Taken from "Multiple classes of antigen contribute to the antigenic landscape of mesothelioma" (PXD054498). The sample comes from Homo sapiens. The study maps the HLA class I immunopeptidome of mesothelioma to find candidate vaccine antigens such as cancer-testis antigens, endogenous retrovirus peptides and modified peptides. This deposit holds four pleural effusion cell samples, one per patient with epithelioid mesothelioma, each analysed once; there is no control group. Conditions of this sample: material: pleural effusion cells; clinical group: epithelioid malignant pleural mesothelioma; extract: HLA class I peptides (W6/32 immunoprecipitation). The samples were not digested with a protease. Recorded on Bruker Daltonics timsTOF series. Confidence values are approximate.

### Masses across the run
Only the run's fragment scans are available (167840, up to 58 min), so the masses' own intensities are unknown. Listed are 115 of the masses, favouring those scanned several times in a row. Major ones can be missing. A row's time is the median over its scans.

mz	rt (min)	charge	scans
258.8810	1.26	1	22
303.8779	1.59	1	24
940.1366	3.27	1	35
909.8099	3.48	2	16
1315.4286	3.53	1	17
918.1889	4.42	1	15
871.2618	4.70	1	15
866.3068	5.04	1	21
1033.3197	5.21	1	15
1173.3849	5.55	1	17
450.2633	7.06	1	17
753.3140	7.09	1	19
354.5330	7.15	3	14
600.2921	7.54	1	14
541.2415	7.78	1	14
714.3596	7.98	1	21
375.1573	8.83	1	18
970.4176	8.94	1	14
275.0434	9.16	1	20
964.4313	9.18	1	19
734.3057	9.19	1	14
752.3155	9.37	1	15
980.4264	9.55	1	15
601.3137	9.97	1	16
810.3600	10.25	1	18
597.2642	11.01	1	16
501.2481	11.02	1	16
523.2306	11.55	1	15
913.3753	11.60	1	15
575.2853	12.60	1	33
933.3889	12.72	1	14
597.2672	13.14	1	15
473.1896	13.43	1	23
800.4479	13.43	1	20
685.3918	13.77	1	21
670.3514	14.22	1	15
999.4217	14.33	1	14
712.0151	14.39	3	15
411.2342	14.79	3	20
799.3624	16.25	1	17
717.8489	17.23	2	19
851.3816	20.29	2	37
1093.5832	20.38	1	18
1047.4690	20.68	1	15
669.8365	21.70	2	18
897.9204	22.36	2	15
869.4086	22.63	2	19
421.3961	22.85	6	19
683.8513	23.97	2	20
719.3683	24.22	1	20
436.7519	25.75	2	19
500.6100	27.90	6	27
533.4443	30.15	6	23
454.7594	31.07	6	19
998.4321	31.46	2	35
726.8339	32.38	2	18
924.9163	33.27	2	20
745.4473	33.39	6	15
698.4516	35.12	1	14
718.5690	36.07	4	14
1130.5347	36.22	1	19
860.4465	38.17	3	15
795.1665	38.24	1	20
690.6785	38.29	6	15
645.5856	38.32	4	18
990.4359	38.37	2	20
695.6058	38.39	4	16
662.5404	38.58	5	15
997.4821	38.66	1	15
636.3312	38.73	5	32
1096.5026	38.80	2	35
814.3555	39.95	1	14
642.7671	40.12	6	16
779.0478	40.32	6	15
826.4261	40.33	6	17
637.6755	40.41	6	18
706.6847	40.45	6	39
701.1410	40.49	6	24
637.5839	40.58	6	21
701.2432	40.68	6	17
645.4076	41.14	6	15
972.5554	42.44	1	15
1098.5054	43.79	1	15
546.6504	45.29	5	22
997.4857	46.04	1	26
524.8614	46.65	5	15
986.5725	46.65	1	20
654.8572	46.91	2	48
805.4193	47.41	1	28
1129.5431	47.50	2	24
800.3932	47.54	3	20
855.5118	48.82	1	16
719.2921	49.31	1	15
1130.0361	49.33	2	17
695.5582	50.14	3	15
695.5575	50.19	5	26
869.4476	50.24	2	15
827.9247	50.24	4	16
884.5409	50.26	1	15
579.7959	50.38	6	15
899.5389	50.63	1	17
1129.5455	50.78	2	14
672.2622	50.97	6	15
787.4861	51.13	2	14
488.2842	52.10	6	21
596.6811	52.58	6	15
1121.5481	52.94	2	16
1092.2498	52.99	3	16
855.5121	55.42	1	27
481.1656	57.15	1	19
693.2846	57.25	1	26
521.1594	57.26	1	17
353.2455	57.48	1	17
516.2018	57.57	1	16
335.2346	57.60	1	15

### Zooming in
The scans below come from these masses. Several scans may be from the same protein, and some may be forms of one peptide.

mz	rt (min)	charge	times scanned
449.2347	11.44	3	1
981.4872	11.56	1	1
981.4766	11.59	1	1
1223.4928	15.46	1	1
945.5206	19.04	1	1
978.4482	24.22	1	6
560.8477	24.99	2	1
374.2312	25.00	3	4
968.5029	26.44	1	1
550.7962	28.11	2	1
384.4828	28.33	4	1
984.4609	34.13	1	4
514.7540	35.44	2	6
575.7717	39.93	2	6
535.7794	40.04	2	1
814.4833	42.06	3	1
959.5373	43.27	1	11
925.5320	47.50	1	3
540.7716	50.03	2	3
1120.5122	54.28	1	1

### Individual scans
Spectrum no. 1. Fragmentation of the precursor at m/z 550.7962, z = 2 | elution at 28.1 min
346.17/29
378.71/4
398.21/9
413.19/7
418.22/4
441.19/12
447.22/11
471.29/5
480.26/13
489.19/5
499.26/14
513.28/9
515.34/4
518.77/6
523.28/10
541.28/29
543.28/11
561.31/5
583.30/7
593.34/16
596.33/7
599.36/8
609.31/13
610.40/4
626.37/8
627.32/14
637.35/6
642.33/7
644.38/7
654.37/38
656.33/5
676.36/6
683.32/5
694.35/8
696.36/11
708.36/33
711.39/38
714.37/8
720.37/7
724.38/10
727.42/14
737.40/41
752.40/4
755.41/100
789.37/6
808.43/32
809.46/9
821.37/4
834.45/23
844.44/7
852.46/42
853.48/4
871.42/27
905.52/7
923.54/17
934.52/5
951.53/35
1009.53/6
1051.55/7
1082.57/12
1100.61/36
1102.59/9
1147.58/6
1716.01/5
Ion assignments: 447.22 y4+, 844.44 y7+, 541.28 b4+, 654.37 b5+, 755.41 b6+, 852.46 b7+, 951.53 b8+, 737.40 b6-H2O+, 834.45 b7-H2O+, 418.22 b7-NH3++, 513.28 a4+, 626.37 a5+, 727.42 a6+, 923.54 a8+, 398.21 internal FHL, 413.19 internal QFH, 499.26 internal FHLT, 853.48 b7+ iso1
Candidate: KQFHLTPVM
Probability correct: 99%
Source protein: Glycylpeptide N-tetradecanoyltransferase 1 (NMT1, P30419)

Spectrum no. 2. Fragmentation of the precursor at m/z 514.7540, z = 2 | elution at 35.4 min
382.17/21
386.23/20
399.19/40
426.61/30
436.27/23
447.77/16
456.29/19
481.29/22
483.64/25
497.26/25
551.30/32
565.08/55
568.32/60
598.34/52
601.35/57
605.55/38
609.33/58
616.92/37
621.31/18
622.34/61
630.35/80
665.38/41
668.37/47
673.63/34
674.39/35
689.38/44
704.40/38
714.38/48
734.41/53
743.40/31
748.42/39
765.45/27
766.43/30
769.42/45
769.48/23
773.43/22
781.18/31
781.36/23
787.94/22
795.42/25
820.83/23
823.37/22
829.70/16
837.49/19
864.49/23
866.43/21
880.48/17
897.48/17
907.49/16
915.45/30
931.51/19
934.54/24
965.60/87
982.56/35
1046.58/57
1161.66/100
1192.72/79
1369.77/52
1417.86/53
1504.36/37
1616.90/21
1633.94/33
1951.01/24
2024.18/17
Ion assignments: no ion series assigned
Candidate: not identified

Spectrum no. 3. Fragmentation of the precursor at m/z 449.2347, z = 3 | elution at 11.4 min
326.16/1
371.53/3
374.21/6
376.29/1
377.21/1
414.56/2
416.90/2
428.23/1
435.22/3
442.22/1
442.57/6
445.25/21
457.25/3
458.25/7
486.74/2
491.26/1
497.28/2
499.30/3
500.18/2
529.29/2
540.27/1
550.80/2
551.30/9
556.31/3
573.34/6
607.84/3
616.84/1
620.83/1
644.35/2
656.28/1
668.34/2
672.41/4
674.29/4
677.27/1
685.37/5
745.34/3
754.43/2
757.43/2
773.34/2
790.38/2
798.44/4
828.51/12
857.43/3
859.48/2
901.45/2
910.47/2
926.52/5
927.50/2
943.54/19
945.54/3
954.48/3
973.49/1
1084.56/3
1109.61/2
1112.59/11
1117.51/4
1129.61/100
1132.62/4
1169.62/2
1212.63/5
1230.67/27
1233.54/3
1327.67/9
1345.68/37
Ion assignments: 374.21 y3+, 445.25 y4+, 573.34 y5+, 672.41 y6+, 828.51 y7+, 943.54 y8+, 1129.61 y9+, 377.21 y9+++, 1230.67 y10+, 674.29 b5+, 773.34 b6+, 901.45 b7+, 486.74 b8++, 428.23 y4-NH3+, 556.31 y5-NH3+, 926.52 y8-NH3+, 1112.59 y9-NH3+, 1212.63 y10-H2O+, 500.18 b4-H2O+, 656.28 b5-H2O+, 442.22 b7-H2O++, 954.48 b8-H2O+, 1345.68 p+, 499.30 internal DRVK
Candidate: DTWDRVKAAQR
Probability correct: 99%
Source protein: Myotubularin-related protein 5 (SBF1, O95248)

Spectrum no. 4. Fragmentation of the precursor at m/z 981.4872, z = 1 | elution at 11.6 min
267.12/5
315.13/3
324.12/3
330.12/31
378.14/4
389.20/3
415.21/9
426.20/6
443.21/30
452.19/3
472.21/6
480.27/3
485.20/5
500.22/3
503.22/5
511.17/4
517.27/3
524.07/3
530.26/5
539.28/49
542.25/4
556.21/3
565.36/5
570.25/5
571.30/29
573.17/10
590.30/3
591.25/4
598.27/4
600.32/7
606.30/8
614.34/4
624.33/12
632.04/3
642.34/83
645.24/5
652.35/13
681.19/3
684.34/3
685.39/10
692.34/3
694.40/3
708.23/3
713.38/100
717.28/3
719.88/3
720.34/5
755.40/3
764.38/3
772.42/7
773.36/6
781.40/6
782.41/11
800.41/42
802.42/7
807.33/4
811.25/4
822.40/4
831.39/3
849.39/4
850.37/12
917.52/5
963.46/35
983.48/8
Ion assignments: 539.28 y5+, 652.35 y6+, 781.40 y7+, 330.12 b3+, 443.21 b4+, 571.30 b5+, 642.34 b6+, 713.38 b7+, 800.41 b8+, 764.38 y7-NH3+, 624.33 b6-H2O+, 415.21 a4+, 614.34 a6+, 685.39 a7+, 772.42 a8+, 963.46 p-H2O+
Candidate: AEEIKAASY
Probability correct: 99%
Source protein: Rho-related GTP-binding protein RhoU (RHOU, Q7L0Q8)

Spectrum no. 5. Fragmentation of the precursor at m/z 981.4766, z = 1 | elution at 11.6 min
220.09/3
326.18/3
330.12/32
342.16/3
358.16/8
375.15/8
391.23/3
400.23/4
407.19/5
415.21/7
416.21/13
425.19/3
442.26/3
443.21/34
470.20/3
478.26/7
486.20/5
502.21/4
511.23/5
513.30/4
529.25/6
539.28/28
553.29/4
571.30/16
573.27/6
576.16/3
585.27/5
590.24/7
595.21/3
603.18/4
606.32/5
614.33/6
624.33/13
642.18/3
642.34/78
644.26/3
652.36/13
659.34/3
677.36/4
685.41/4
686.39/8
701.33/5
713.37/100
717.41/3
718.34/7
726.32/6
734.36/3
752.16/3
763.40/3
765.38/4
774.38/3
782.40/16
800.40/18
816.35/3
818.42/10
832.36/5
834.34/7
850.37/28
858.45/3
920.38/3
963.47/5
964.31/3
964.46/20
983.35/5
The same precursor as scan 4 and at about the same time. Recurring here: that scan's b3+, b4+, b5+, b6+, b7+, b8+, y5+ and y6+.
Ion assignments: 539.28 y5+, 652.36 y6+, 330.12 b3+, 443.21 b4+, 571.30 b5+, 642.34 b6+, 713.37 b7+, 800.40 b8+, 763.40 y7-H2O+, 425.19 b4-H2O+, 553.29 b5-H2O+, 624.33 b6-H2O+, 782.40 b8-H2O+, 415.21 a4+, 963.47 p-H2O+, 964.46 p-NH3+, 442.26 internal EIKA
Candidate: AEEIKAASY
Probability correct: 99%
Source protein: Rho-related GTP-binding protein RhoU (RHOU, Q7L0Q8)
Apparently also in the isolation window: SESAQSKML, 1+, precursor 980.47. Ions: 391.23 y3+, 478.26 y4+, 590.24 b6+, 606.32 y5+, 677.36 y6+, 718.34 b7+

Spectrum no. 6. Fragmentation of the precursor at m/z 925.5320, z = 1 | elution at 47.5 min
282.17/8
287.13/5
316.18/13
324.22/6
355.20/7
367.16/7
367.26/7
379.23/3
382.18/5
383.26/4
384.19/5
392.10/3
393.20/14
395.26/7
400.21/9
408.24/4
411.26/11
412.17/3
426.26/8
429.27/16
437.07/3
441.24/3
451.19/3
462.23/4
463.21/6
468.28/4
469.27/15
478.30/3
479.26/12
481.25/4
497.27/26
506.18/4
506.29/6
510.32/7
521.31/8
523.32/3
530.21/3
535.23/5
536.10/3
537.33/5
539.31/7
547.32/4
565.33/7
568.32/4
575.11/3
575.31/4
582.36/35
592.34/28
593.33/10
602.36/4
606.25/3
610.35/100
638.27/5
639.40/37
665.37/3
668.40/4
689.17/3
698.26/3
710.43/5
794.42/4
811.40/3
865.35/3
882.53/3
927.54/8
Ion assignments: 316.18 y3+, 429.27 y4+, 639.40 y6+, 710.43 y7+, 287.13 b3+, 384.19 b4+, 497.27 b5+, 610.35 b6+, 794.42 b8+, 411.26 y4-H2O+, 367.16 b4-NH3+, 479.26 b5-H2O+, 592.34 b6-H2O+, 593.33 b6-NH3+, 469.27 a5+, 582.36 a6+, 324.22 internal PLL, 395.26 internal APLL
Candidate: SQAPLLPSL
Probability correct: 98%
Source protein: Hamartin (TSC1, Q92574)

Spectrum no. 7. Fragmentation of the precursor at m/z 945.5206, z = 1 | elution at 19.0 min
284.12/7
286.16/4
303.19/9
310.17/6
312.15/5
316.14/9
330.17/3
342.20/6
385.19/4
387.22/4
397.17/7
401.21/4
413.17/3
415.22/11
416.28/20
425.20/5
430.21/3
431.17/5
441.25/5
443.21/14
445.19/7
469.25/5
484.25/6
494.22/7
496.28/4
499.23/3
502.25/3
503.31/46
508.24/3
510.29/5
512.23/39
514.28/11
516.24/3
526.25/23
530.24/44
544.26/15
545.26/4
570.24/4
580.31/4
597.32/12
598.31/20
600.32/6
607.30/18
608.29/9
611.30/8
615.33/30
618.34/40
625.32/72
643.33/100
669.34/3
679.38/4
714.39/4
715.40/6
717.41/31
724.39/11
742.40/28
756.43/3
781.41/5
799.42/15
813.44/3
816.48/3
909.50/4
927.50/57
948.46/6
Ion assignments: 416.28 y4+, 503.31 y5+, 618.34 y6+, 717.41 y7+, 816.48 y8+, 443.21 b4+, 530.24 b5+, 643.33 b6+, 742.40 b7+, 799.42 b8+, 600.32 y6-H2O+, 425.20 b4-H2O+, 512.23 b5-H2O+, 625.32 b6-H2O+, 724.39 b7-H2O+, 781.41 b8-H2O+, 415.22 a4+, 502.25 a5+, 615.33 a6+, 714.39 a7+, 927.50 p-H2O+, 316.14 internal DSL
Candidate: EVVDSLVGK
Probability correct: 99%
Source protein: Spindlin-1 (SPIN1, Q9Y657) (or a close relative)

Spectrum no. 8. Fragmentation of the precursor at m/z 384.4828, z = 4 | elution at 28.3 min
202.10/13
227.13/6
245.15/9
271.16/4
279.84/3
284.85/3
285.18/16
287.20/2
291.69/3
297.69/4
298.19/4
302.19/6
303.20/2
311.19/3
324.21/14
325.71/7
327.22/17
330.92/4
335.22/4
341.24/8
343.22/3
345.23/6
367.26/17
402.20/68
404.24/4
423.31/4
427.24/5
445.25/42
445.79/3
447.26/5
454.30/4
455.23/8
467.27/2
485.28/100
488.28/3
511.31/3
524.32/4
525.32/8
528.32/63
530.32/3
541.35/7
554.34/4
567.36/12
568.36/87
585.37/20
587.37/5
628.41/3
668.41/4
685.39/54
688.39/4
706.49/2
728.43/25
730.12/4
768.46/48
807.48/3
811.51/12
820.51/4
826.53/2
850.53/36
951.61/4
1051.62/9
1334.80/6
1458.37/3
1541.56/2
Ion assignments: no ion series assigned
Candidate: unidentified

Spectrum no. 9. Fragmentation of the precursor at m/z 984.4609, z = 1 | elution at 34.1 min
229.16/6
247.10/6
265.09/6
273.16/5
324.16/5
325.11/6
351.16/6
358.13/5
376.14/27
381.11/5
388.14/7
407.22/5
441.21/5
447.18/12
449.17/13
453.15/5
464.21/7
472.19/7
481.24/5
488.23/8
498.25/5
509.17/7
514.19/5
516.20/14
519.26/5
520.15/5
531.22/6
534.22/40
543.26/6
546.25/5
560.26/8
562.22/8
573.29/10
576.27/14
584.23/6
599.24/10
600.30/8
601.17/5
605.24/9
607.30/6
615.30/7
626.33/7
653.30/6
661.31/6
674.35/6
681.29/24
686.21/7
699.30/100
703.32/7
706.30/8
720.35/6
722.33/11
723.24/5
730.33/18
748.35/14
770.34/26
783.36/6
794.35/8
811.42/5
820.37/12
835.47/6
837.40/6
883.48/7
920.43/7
Ion assignments: 324.16 y3+, 699.30 y6+, 770.34 y7+, 498.25 b5+, 661.31 b6+, 748.35 b7+, 584.23 y5-H2O+, 681.29 y6-H2O+, 730.33 b7-H2O+, 720.35 a7+, 376.14 internal PDY, 447.18 internal APDY, 534.22 internal PDYSA
Candidate: LTAPDYSAF
Probability correct: 99%
Source protein: Pre-mRNA-splicing factor SPF27 (BCAS2, O75934)

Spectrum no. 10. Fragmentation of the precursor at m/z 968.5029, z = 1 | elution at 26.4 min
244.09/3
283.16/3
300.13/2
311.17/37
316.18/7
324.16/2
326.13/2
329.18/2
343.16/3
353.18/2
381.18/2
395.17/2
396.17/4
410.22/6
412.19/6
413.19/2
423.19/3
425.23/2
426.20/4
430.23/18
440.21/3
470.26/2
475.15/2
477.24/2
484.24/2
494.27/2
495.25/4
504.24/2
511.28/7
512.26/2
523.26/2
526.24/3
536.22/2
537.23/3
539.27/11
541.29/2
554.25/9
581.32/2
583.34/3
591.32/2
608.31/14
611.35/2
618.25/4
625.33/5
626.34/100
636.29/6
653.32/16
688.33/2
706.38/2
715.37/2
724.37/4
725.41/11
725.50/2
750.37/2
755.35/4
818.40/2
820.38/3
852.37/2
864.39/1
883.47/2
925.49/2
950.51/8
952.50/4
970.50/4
Ion assignments: 316.18 y3+, 430.23 y4+, 626.34 y6+, 725.41 y7+, 244.09 b2+, 343.16 b3+, 440.21 b4+, 539.27 b5+, 653.32 b6+, 750.37 b7+, 413.19 y4-NH3+, 511.28 y5-H2O+, 512.26 y5-NH3+, 423.19 b4-NH3+, 636.29 b6-NH3+, 820.38 b8-NH3+, 625.33 a6+, 311.17 internal PVN, 495.25 internal PVNPS
Candidate: DQVPVNPSL
Probability correct: 99%
Source protein: Spindlin-1 (SPIN1, Q9Y657) (or a close relative)

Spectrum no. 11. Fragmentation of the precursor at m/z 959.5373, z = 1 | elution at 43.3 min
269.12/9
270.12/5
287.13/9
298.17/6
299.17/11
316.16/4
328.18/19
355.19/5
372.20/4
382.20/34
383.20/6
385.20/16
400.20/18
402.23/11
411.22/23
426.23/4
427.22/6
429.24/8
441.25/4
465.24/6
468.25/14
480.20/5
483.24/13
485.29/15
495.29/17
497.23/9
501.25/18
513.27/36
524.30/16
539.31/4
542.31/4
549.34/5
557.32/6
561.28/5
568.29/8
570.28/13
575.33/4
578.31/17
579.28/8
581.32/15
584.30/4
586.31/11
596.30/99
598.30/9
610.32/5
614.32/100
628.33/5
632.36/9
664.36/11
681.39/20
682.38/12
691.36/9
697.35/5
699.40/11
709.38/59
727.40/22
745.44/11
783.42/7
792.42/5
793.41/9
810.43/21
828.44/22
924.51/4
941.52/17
Ion assignments: 575.33 y5+, 632.36 y6+, 745.44 y7+, 328.18 b3+, 385.20 b4+, 513.27 b5+, 614.32 b6+, 727.40 b7+, 828.44 b8+, 557.32 y5-H2O+, 596.30 b6-H2O+, 709.38 b7-H2O+, 810.43 b8-H2O+, 586.31 a6+, 699.40 a7+, 941.52 p-H2O+, 269.12 internal GQT-H2O, 287.13 internal GQT, 299.17 internal IGQ
Candidate: DVIGQTITI
Probability correct: 99%
Source protein: Pre-mRNA 3'-end-processing factor FIP1 (FIP1L1, Q6UN15)

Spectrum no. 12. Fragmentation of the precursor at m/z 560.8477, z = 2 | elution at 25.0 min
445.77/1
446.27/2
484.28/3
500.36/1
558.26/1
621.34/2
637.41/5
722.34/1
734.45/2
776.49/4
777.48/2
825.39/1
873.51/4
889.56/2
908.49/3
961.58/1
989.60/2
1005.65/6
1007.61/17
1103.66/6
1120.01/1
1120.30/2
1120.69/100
Ion assignments: 500.36 y4+, 637.41 y5+, 1005.65 y8+, 484.28 b4+, 621.34 b5+, 734.45 b6+, 445.77 b7++, 989.60 b8+, 776.49 y6-NH3+, 889.56 y7-NH3+, 873.51 b7-NH3+, 1120.69 p+, 777.48 y6-NH3+ iso1
Candidate: DVIRHIRVI
Probability correct: 99%
Source protein: Isocitrate dehydrogenase [NAD] subunit gamma, mitochondrial (IDH3G, P51553)

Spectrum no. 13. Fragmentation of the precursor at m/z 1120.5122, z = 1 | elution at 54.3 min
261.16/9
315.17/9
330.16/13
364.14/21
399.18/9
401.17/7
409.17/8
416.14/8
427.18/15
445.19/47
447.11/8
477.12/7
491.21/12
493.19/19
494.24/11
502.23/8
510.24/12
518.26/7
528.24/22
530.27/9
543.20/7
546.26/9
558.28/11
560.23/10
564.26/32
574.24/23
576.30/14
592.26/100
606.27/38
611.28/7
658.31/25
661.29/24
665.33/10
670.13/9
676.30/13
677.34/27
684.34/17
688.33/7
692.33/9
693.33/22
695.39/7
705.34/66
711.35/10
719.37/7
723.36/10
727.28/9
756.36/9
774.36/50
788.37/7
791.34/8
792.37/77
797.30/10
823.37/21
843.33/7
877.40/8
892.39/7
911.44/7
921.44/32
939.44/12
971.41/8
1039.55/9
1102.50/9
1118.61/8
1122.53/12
Ion assignments: 791.34 y6+, 892.39 y7+, 330.16 b3+, 445.19 b4+, 592.26 b5+, 705.34 b6+, 792.37 b7+, 939.44 b8+, 658.31 y5-H2O+, 427.18 b4-H2O+, 574.24 b5-H2O+, 774.36 b7-H2O+, 921.44 b8-H2O+, 564.26 a5+, 677.34 a6+, 911.44 a8+, 1102.50 p-H2O+, 261.16 internal FL, 364.14 internal TDF
Candidate: EVTDFLSFY
Probability correct: 99%
Source protein: Glycylpeptide N-tetradecanoyltransferase 1 (NMT1, P30419)

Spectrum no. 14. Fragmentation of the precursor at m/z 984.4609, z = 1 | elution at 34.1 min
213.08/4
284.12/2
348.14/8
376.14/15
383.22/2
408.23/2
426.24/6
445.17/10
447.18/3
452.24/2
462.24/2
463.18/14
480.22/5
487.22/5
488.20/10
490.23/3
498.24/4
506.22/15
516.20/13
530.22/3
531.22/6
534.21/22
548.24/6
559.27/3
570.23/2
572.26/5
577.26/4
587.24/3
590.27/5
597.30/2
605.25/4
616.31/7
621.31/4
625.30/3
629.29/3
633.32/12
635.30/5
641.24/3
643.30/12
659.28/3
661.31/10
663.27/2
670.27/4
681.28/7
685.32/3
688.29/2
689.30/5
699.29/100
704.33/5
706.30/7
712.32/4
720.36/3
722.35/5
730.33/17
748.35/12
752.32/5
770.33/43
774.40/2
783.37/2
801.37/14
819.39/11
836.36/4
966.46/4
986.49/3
Same precursor as scan 9 and at about the same time. The peaks in common include scan 9's b6+, b7+, y6+ and y7+.
Ion assignments: 487.22 y4+, 699.29 y6+, 770.33 y7+, 383.22 b4+, 498.24 b5+, 661.31 b6+, 748.35 b7+, 819.39 b8+, 681.28 y6-H2O+, 752.32 y7-H2O+, 480.22 b5-H2O+, 643.30 b6-H2O+, 730.33 b7-H2O+, 801.37 b8-H2O+, 633.32 a6+, 966.46 p-H2O+, 213.08 internal PD, 284.12 internal APD, 376.14 internal PDY, 447.18 internal APDY, 463.18 internal PDYS, 534.21 internal PDYSA
Candidate: LTAPDYSAF
Probability correct: 99%
Source protein: Pre-mRNA-splicing factor SPF27 (BCAS2, O75934)

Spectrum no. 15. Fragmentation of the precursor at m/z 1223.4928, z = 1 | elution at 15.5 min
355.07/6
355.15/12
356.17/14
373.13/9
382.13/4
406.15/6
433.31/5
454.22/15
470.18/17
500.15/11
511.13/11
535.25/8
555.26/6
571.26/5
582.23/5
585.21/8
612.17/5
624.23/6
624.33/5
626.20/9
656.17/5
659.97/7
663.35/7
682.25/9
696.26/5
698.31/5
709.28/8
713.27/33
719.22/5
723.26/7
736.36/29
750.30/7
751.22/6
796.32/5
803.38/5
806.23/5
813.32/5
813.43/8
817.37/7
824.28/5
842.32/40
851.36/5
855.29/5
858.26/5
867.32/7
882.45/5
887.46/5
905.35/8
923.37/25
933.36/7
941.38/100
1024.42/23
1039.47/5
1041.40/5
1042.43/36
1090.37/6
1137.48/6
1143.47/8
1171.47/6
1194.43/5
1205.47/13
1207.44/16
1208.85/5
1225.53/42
Ion assignments: 736.36 y6+, 851.36 y7+, 373.13 b3+, 585.21 b5+, 713.27 b6+, 842.32 b7+, 941.38 b8+, 1042.43 b9+, 696.26 b6-NH3+, 824.28 b7-H2O+, 923.37 b8-H2O+, 1024.42 b9-H2O+, 1205.47 p-H2O+, 355.15 internal PQE, 454.22 internal PQEV, 470.18 internal EQDP
Candidate: DEQDPQEVTY
Probability correct: 99%
Source protein: Killer cell immunoglobulin-like receptor 2DL1 (KIR2DL1, P43626) (or a close relative)

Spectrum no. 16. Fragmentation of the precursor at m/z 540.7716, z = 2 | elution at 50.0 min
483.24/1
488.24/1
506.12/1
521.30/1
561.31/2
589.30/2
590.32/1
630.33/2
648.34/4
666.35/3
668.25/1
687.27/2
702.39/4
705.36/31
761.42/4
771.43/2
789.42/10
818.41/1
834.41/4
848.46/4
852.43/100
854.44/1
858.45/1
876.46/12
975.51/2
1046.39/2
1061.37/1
Ion assignments: 648.34 y5+, 705.36 y6+, 852.43 y7+, 589.30 b5+, 702.39 b6+, 789.42 b7+, 876.46 b8+, 630.33 y5-H2O+, 834.41 y7-H2O+, 858.45 b8-H2O+, 561.31 a5+, 761.42 a7+, 848.46 a8+
Candidate: DIFGRLSSW
Probability correct: 99%
Source protein: Hamartin (TSC1, Q92574)

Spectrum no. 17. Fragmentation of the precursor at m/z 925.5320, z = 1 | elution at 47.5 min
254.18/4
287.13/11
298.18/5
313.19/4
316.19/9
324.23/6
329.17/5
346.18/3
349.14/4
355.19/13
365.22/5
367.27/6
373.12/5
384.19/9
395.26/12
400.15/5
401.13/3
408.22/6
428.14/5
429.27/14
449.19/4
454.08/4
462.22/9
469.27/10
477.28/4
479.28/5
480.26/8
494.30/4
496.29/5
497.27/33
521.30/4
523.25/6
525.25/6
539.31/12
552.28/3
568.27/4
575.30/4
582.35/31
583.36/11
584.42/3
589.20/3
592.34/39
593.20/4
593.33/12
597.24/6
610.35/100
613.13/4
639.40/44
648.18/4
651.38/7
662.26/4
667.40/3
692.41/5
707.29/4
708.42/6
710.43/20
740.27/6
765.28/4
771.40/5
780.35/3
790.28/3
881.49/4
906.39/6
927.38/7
The same precursor as scan 6 and at about the same time. Recurring here: that scan's b3+, b4+, b5+, b6+, y3+, y4+, y6+ and y7+.
Ion assignments: 316.19 y3+, 429.27 y4+, 639.40 y6+, 710.43 y7+, 287.13 b3+, 384.19 b4+, 497.27 b5+, 610.35 b6+, 692.41 y7-H2O+, 592.34 b6-H2O+, 593.33 b6-NH3+, 469.27 a5+, 582.35 a6+, 324.23 internal PLL, 395.26 internal APLL, 583.36 a6+ iso1
Candidate: SQAPLLPSL
Probability correct: 98%
Source protein: Hamartin (TSC1, Q92574)

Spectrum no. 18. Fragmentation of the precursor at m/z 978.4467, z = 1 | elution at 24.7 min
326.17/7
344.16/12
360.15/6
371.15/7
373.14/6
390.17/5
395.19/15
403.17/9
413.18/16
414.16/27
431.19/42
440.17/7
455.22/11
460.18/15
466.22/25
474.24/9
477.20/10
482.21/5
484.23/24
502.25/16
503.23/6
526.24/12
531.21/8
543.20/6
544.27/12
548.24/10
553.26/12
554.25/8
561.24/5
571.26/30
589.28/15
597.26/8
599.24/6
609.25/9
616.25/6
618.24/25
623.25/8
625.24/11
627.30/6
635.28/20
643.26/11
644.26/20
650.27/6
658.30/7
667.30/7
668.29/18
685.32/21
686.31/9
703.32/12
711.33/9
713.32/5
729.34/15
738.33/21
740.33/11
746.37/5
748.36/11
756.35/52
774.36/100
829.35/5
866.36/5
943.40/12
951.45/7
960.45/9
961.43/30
Ion assignments: 390.17 y3+, 477.20 y4+, 548.24 y5+, 635.28 y6+, 748.36 y7+, 502.25 b5+, 589.28 b6+, 703.32 b7+, 774.36 b8+, 460.18 y4-NH3+, 531.21 y5-NH3+, 618.24 y6-NH3+, 484.23 b5-H2O+, 571.26 b6-H2O+, 685.32 b7-H2O+, 686.31 b7-NH3+, 756.35 b8-H2O+, 746.37 a8+, 960.45 p-H2O+, 961.43 p-NH3+, 344.16 internal ASNA, 360.15 internal SASN
Candidate: ETISASNAW
Probability correct: 99%
Source protein: Protein BCAP (ODF2L, Q9ULJ1)

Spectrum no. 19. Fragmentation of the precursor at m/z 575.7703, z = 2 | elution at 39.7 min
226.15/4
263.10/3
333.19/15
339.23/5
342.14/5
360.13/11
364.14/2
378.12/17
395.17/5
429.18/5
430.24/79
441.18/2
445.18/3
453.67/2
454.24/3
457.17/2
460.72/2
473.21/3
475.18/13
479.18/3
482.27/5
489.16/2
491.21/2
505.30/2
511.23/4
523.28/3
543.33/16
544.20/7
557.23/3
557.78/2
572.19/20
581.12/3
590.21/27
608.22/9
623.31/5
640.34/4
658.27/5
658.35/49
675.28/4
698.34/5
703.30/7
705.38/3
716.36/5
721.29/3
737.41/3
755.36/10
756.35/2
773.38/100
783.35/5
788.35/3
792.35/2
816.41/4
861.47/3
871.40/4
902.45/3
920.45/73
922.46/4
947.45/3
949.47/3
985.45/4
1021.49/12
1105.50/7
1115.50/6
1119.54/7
Ion assignments: 333.19 y2+, 430.24 y3+, 543.33 y4+, 658.35 y5+, 773.38 y6+, 920.45 y7+, 460.72 y7++, 1021.49 y8+, 608.22 b5+, 721.29 b6+, 640.34 y5-H2O+, 755.36 y6-H2O+, 756.35 y6-NH3+, 475.18 b4-H2O+, 590.21 b5-H2O+, 703.30 b6-H2O+, 263.10 internal FD, 378.12 internal FDD, 479.18 internal TFDD, 491.21 internal FDDL
Candidate: ETFDDLPKW
Probability correct: 99%
Source protein: Ras-related protein Rab-12 (RAB12, Q6IQ22)

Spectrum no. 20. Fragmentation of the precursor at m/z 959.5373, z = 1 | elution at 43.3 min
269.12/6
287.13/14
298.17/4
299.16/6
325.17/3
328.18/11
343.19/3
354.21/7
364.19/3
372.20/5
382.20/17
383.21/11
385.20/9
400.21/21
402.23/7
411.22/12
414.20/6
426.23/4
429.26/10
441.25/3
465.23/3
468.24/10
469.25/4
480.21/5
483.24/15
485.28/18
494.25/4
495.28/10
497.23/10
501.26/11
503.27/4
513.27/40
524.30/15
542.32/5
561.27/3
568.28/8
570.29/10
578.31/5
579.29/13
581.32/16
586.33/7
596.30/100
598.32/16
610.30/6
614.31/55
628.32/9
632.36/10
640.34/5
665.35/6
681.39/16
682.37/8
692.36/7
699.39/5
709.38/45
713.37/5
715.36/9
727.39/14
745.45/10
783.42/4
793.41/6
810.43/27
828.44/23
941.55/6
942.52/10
The same precursor as scan 11 and at about the same time. The peaks in common include scan 11's b3+, b4+, b5+, b6+, b7+, b8+, y6+ and y7+.
Ion assignments: 632.36 y6+, 745.45 y7+, 328.18 b3+, 385.20 b4+, 513.27 b5+, 614.31 b6+, 727.39 b7+, 828.44 b8+, 429.26 y4-H2O+, 596.30 b6-H2O+, 709.38 b7-H2O+, 810.43 b8-H2O+, 699.39 a7+, 941.55 p-H2O+, 942.52 p-NH3+, 287.13 internal GQT, 343.19 internal QTI, 400.21 internal IGQT
Candidate: DVIGQTITI
Probability correct: 99%
Source protein: Pre-mRNA 3'-end-processing factor FIP1 (FIP1L1, Q6UN15)

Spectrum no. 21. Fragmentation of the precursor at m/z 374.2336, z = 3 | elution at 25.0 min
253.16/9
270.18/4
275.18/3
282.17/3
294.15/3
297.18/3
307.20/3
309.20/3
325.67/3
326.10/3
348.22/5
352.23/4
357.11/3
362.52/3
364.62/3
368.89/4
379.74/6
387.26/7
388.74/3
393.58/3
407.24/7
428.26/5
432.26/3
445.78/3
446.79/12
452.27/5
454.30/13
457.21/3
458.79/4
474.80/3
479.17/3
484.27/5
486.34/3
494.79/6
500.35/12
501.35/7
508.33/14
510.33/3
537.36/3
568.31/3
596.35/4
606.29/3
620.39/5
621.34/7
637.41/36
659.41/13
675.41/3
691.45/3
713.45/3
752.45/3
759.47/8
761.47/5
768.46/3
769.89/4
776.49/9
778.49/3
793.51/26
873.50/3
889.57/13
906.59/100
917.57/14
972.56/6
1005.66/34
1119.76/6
The same neutral mass as scan 12, at another charge and at about the same time. Shared peaks include scan 12's b5+, y4+, y5+ and y8+.
Ion assignments: 500.35 y4+, 637.41 y5+, 793.51 y6+, 906.59 y7+, 1005.66 y8+, 621.34 b5+, 388.74 y6-NH3++, 889.57 y7-NH3+, 873.50 b7-NH3+, 972.56 b8-NH3+, 501.35 y4+ iso1
Candidate: DVIRHIRVI
Probability correct: 99%
Source protein: Isocitrate dehydrogenase [NAD] subunit gamma, mitochondrial (IDH3G, P51553)

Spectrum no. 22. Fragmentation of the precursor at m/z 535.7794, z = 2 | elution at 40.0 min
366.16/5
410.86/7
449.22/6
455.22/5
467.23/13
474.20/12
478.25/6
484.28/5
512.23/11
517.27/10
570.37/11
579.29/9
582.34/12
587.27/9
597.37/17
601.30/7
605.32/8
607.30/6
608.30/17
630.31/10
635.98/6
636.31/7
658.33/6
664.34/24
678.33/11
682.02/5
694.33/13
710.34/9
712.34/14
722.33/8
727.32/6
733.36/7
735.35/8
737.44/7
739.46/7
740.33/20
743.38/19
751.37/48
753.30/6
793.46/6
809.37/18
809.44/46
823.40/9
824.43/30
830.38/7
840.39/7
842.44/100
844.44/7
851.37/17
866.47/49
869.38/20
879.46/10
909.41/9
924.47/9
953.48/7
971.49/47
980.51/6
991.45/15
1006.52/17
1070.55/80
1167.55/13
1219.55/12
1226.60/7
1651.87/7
Ion assignments: 474.20 y4+, 587.27 y5+, 743.38 y6+, 842.44 y7+, 971.49 y8+, 484.28 b4+, 597.37 b5+, 809.44 b7+, 866.47 b8+, 824.43 y7-H2O+, 953.48 y8-H2O+, 1070.55 p+
Candidate: VEVRLPDGW
Probability correct: 99%
Source protein: Lysyl oxidase homolog 3 (LOXL3, P58215)

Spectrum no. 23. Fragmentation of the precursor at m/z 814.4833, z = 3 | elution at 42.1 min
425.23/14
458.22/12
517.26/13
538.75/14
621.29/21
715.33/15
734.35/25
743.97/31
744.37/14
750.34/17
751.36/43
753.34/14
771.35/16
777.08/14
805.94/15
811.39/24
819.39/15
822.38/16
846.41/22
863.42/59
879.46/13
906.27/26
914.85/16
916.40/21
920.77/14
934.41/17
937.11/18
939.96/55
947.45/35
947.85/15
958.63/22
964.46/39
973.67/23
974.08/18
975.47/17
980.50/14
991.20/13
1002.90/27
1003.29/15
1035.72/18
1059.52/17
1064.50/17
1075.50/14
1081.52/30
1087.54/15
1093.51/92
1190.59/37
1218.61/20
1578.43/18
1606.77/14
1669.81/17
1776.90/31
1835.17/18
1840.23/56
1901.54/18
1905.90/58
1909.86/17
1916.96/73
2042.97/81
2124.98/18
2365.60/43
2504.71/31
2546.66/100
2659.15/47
Ion assignments: no ion series assigned
Candidate: not identified

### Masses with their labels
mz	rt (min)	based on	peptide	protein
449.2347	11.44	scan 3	DTWDRVKAAQR	SBF1
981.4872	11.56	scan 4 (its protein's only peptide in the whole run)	AEEIKAASY	RHOU (rests on one peptide)
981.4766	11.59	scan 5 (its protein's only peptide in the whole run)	AEEIKAASY	RHOU (rests on one peptide)
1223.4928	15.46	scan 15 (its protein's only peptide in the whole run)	DEQDPQEVTY	KIR2DL1 (or a close relative) (rests on one peptide)
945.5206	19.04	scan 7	EVVDSLVGK	SPIN1 (or a close relative)
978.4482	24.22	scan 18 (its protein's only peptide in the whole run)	ETISASNAW	ODF2L (rests on one peptide)
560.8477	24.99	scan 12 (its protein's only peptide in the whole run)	DVIRHIRVI	IDH3G (rests on one peptide)
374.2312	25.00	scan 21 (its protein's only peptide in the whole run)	DVIRHIRVI	IDH3G (rests on one peptide)
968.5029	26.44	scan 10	DQVPVNPSL	SPIN1 (or a close relative)
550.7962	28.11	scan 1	KQFHLTPVM	NMT1
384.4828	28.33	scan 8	not assigned	-
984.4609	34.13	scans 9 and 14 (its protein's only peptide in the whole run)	LTAPDYSAF	BCAS2 (rests on one peptide)
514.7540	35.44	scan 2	not assigned	-
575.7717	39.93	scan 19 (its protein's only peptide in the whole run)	ETFDDLPKW	RAB12 (rests on one peptide)
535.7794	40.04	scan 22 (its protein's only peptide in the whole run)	VEVRLPDGW	LOXL3 (rests on one peptide)
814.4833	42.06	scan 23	not assigned	-
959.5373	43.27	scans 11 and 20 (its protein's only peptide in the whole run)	DVIGQTITI	FIP1L1 (rests on one peptide)
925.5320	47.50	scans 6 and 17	SQAPLLPSL	TSC1
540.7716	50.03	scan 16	DIFGRLSSW	TSC1
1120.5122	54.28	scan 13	EVTDFLSFY	NMT1

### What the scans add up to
- Scans 1 and 13: 2 peptides of Glycylpeptide N-tetradecanoyltransferase 1 (NMT1, P30419). These scans cover residues 358-366 and 393-401 of its 496 residues.
- Scans 6, 16 and 17: 2 peptides of Hamartin (TSC1, Q92574). These scans cover residues 108-116 and 156-164 of its 1164 residues.
- Scans 7 and 10: 2 peptides of Spindlin-1 (SPIN1, Q9Y657). These scans cover residues 78-86 and 208-216 of its 262 residues. Each could also come from a close relative.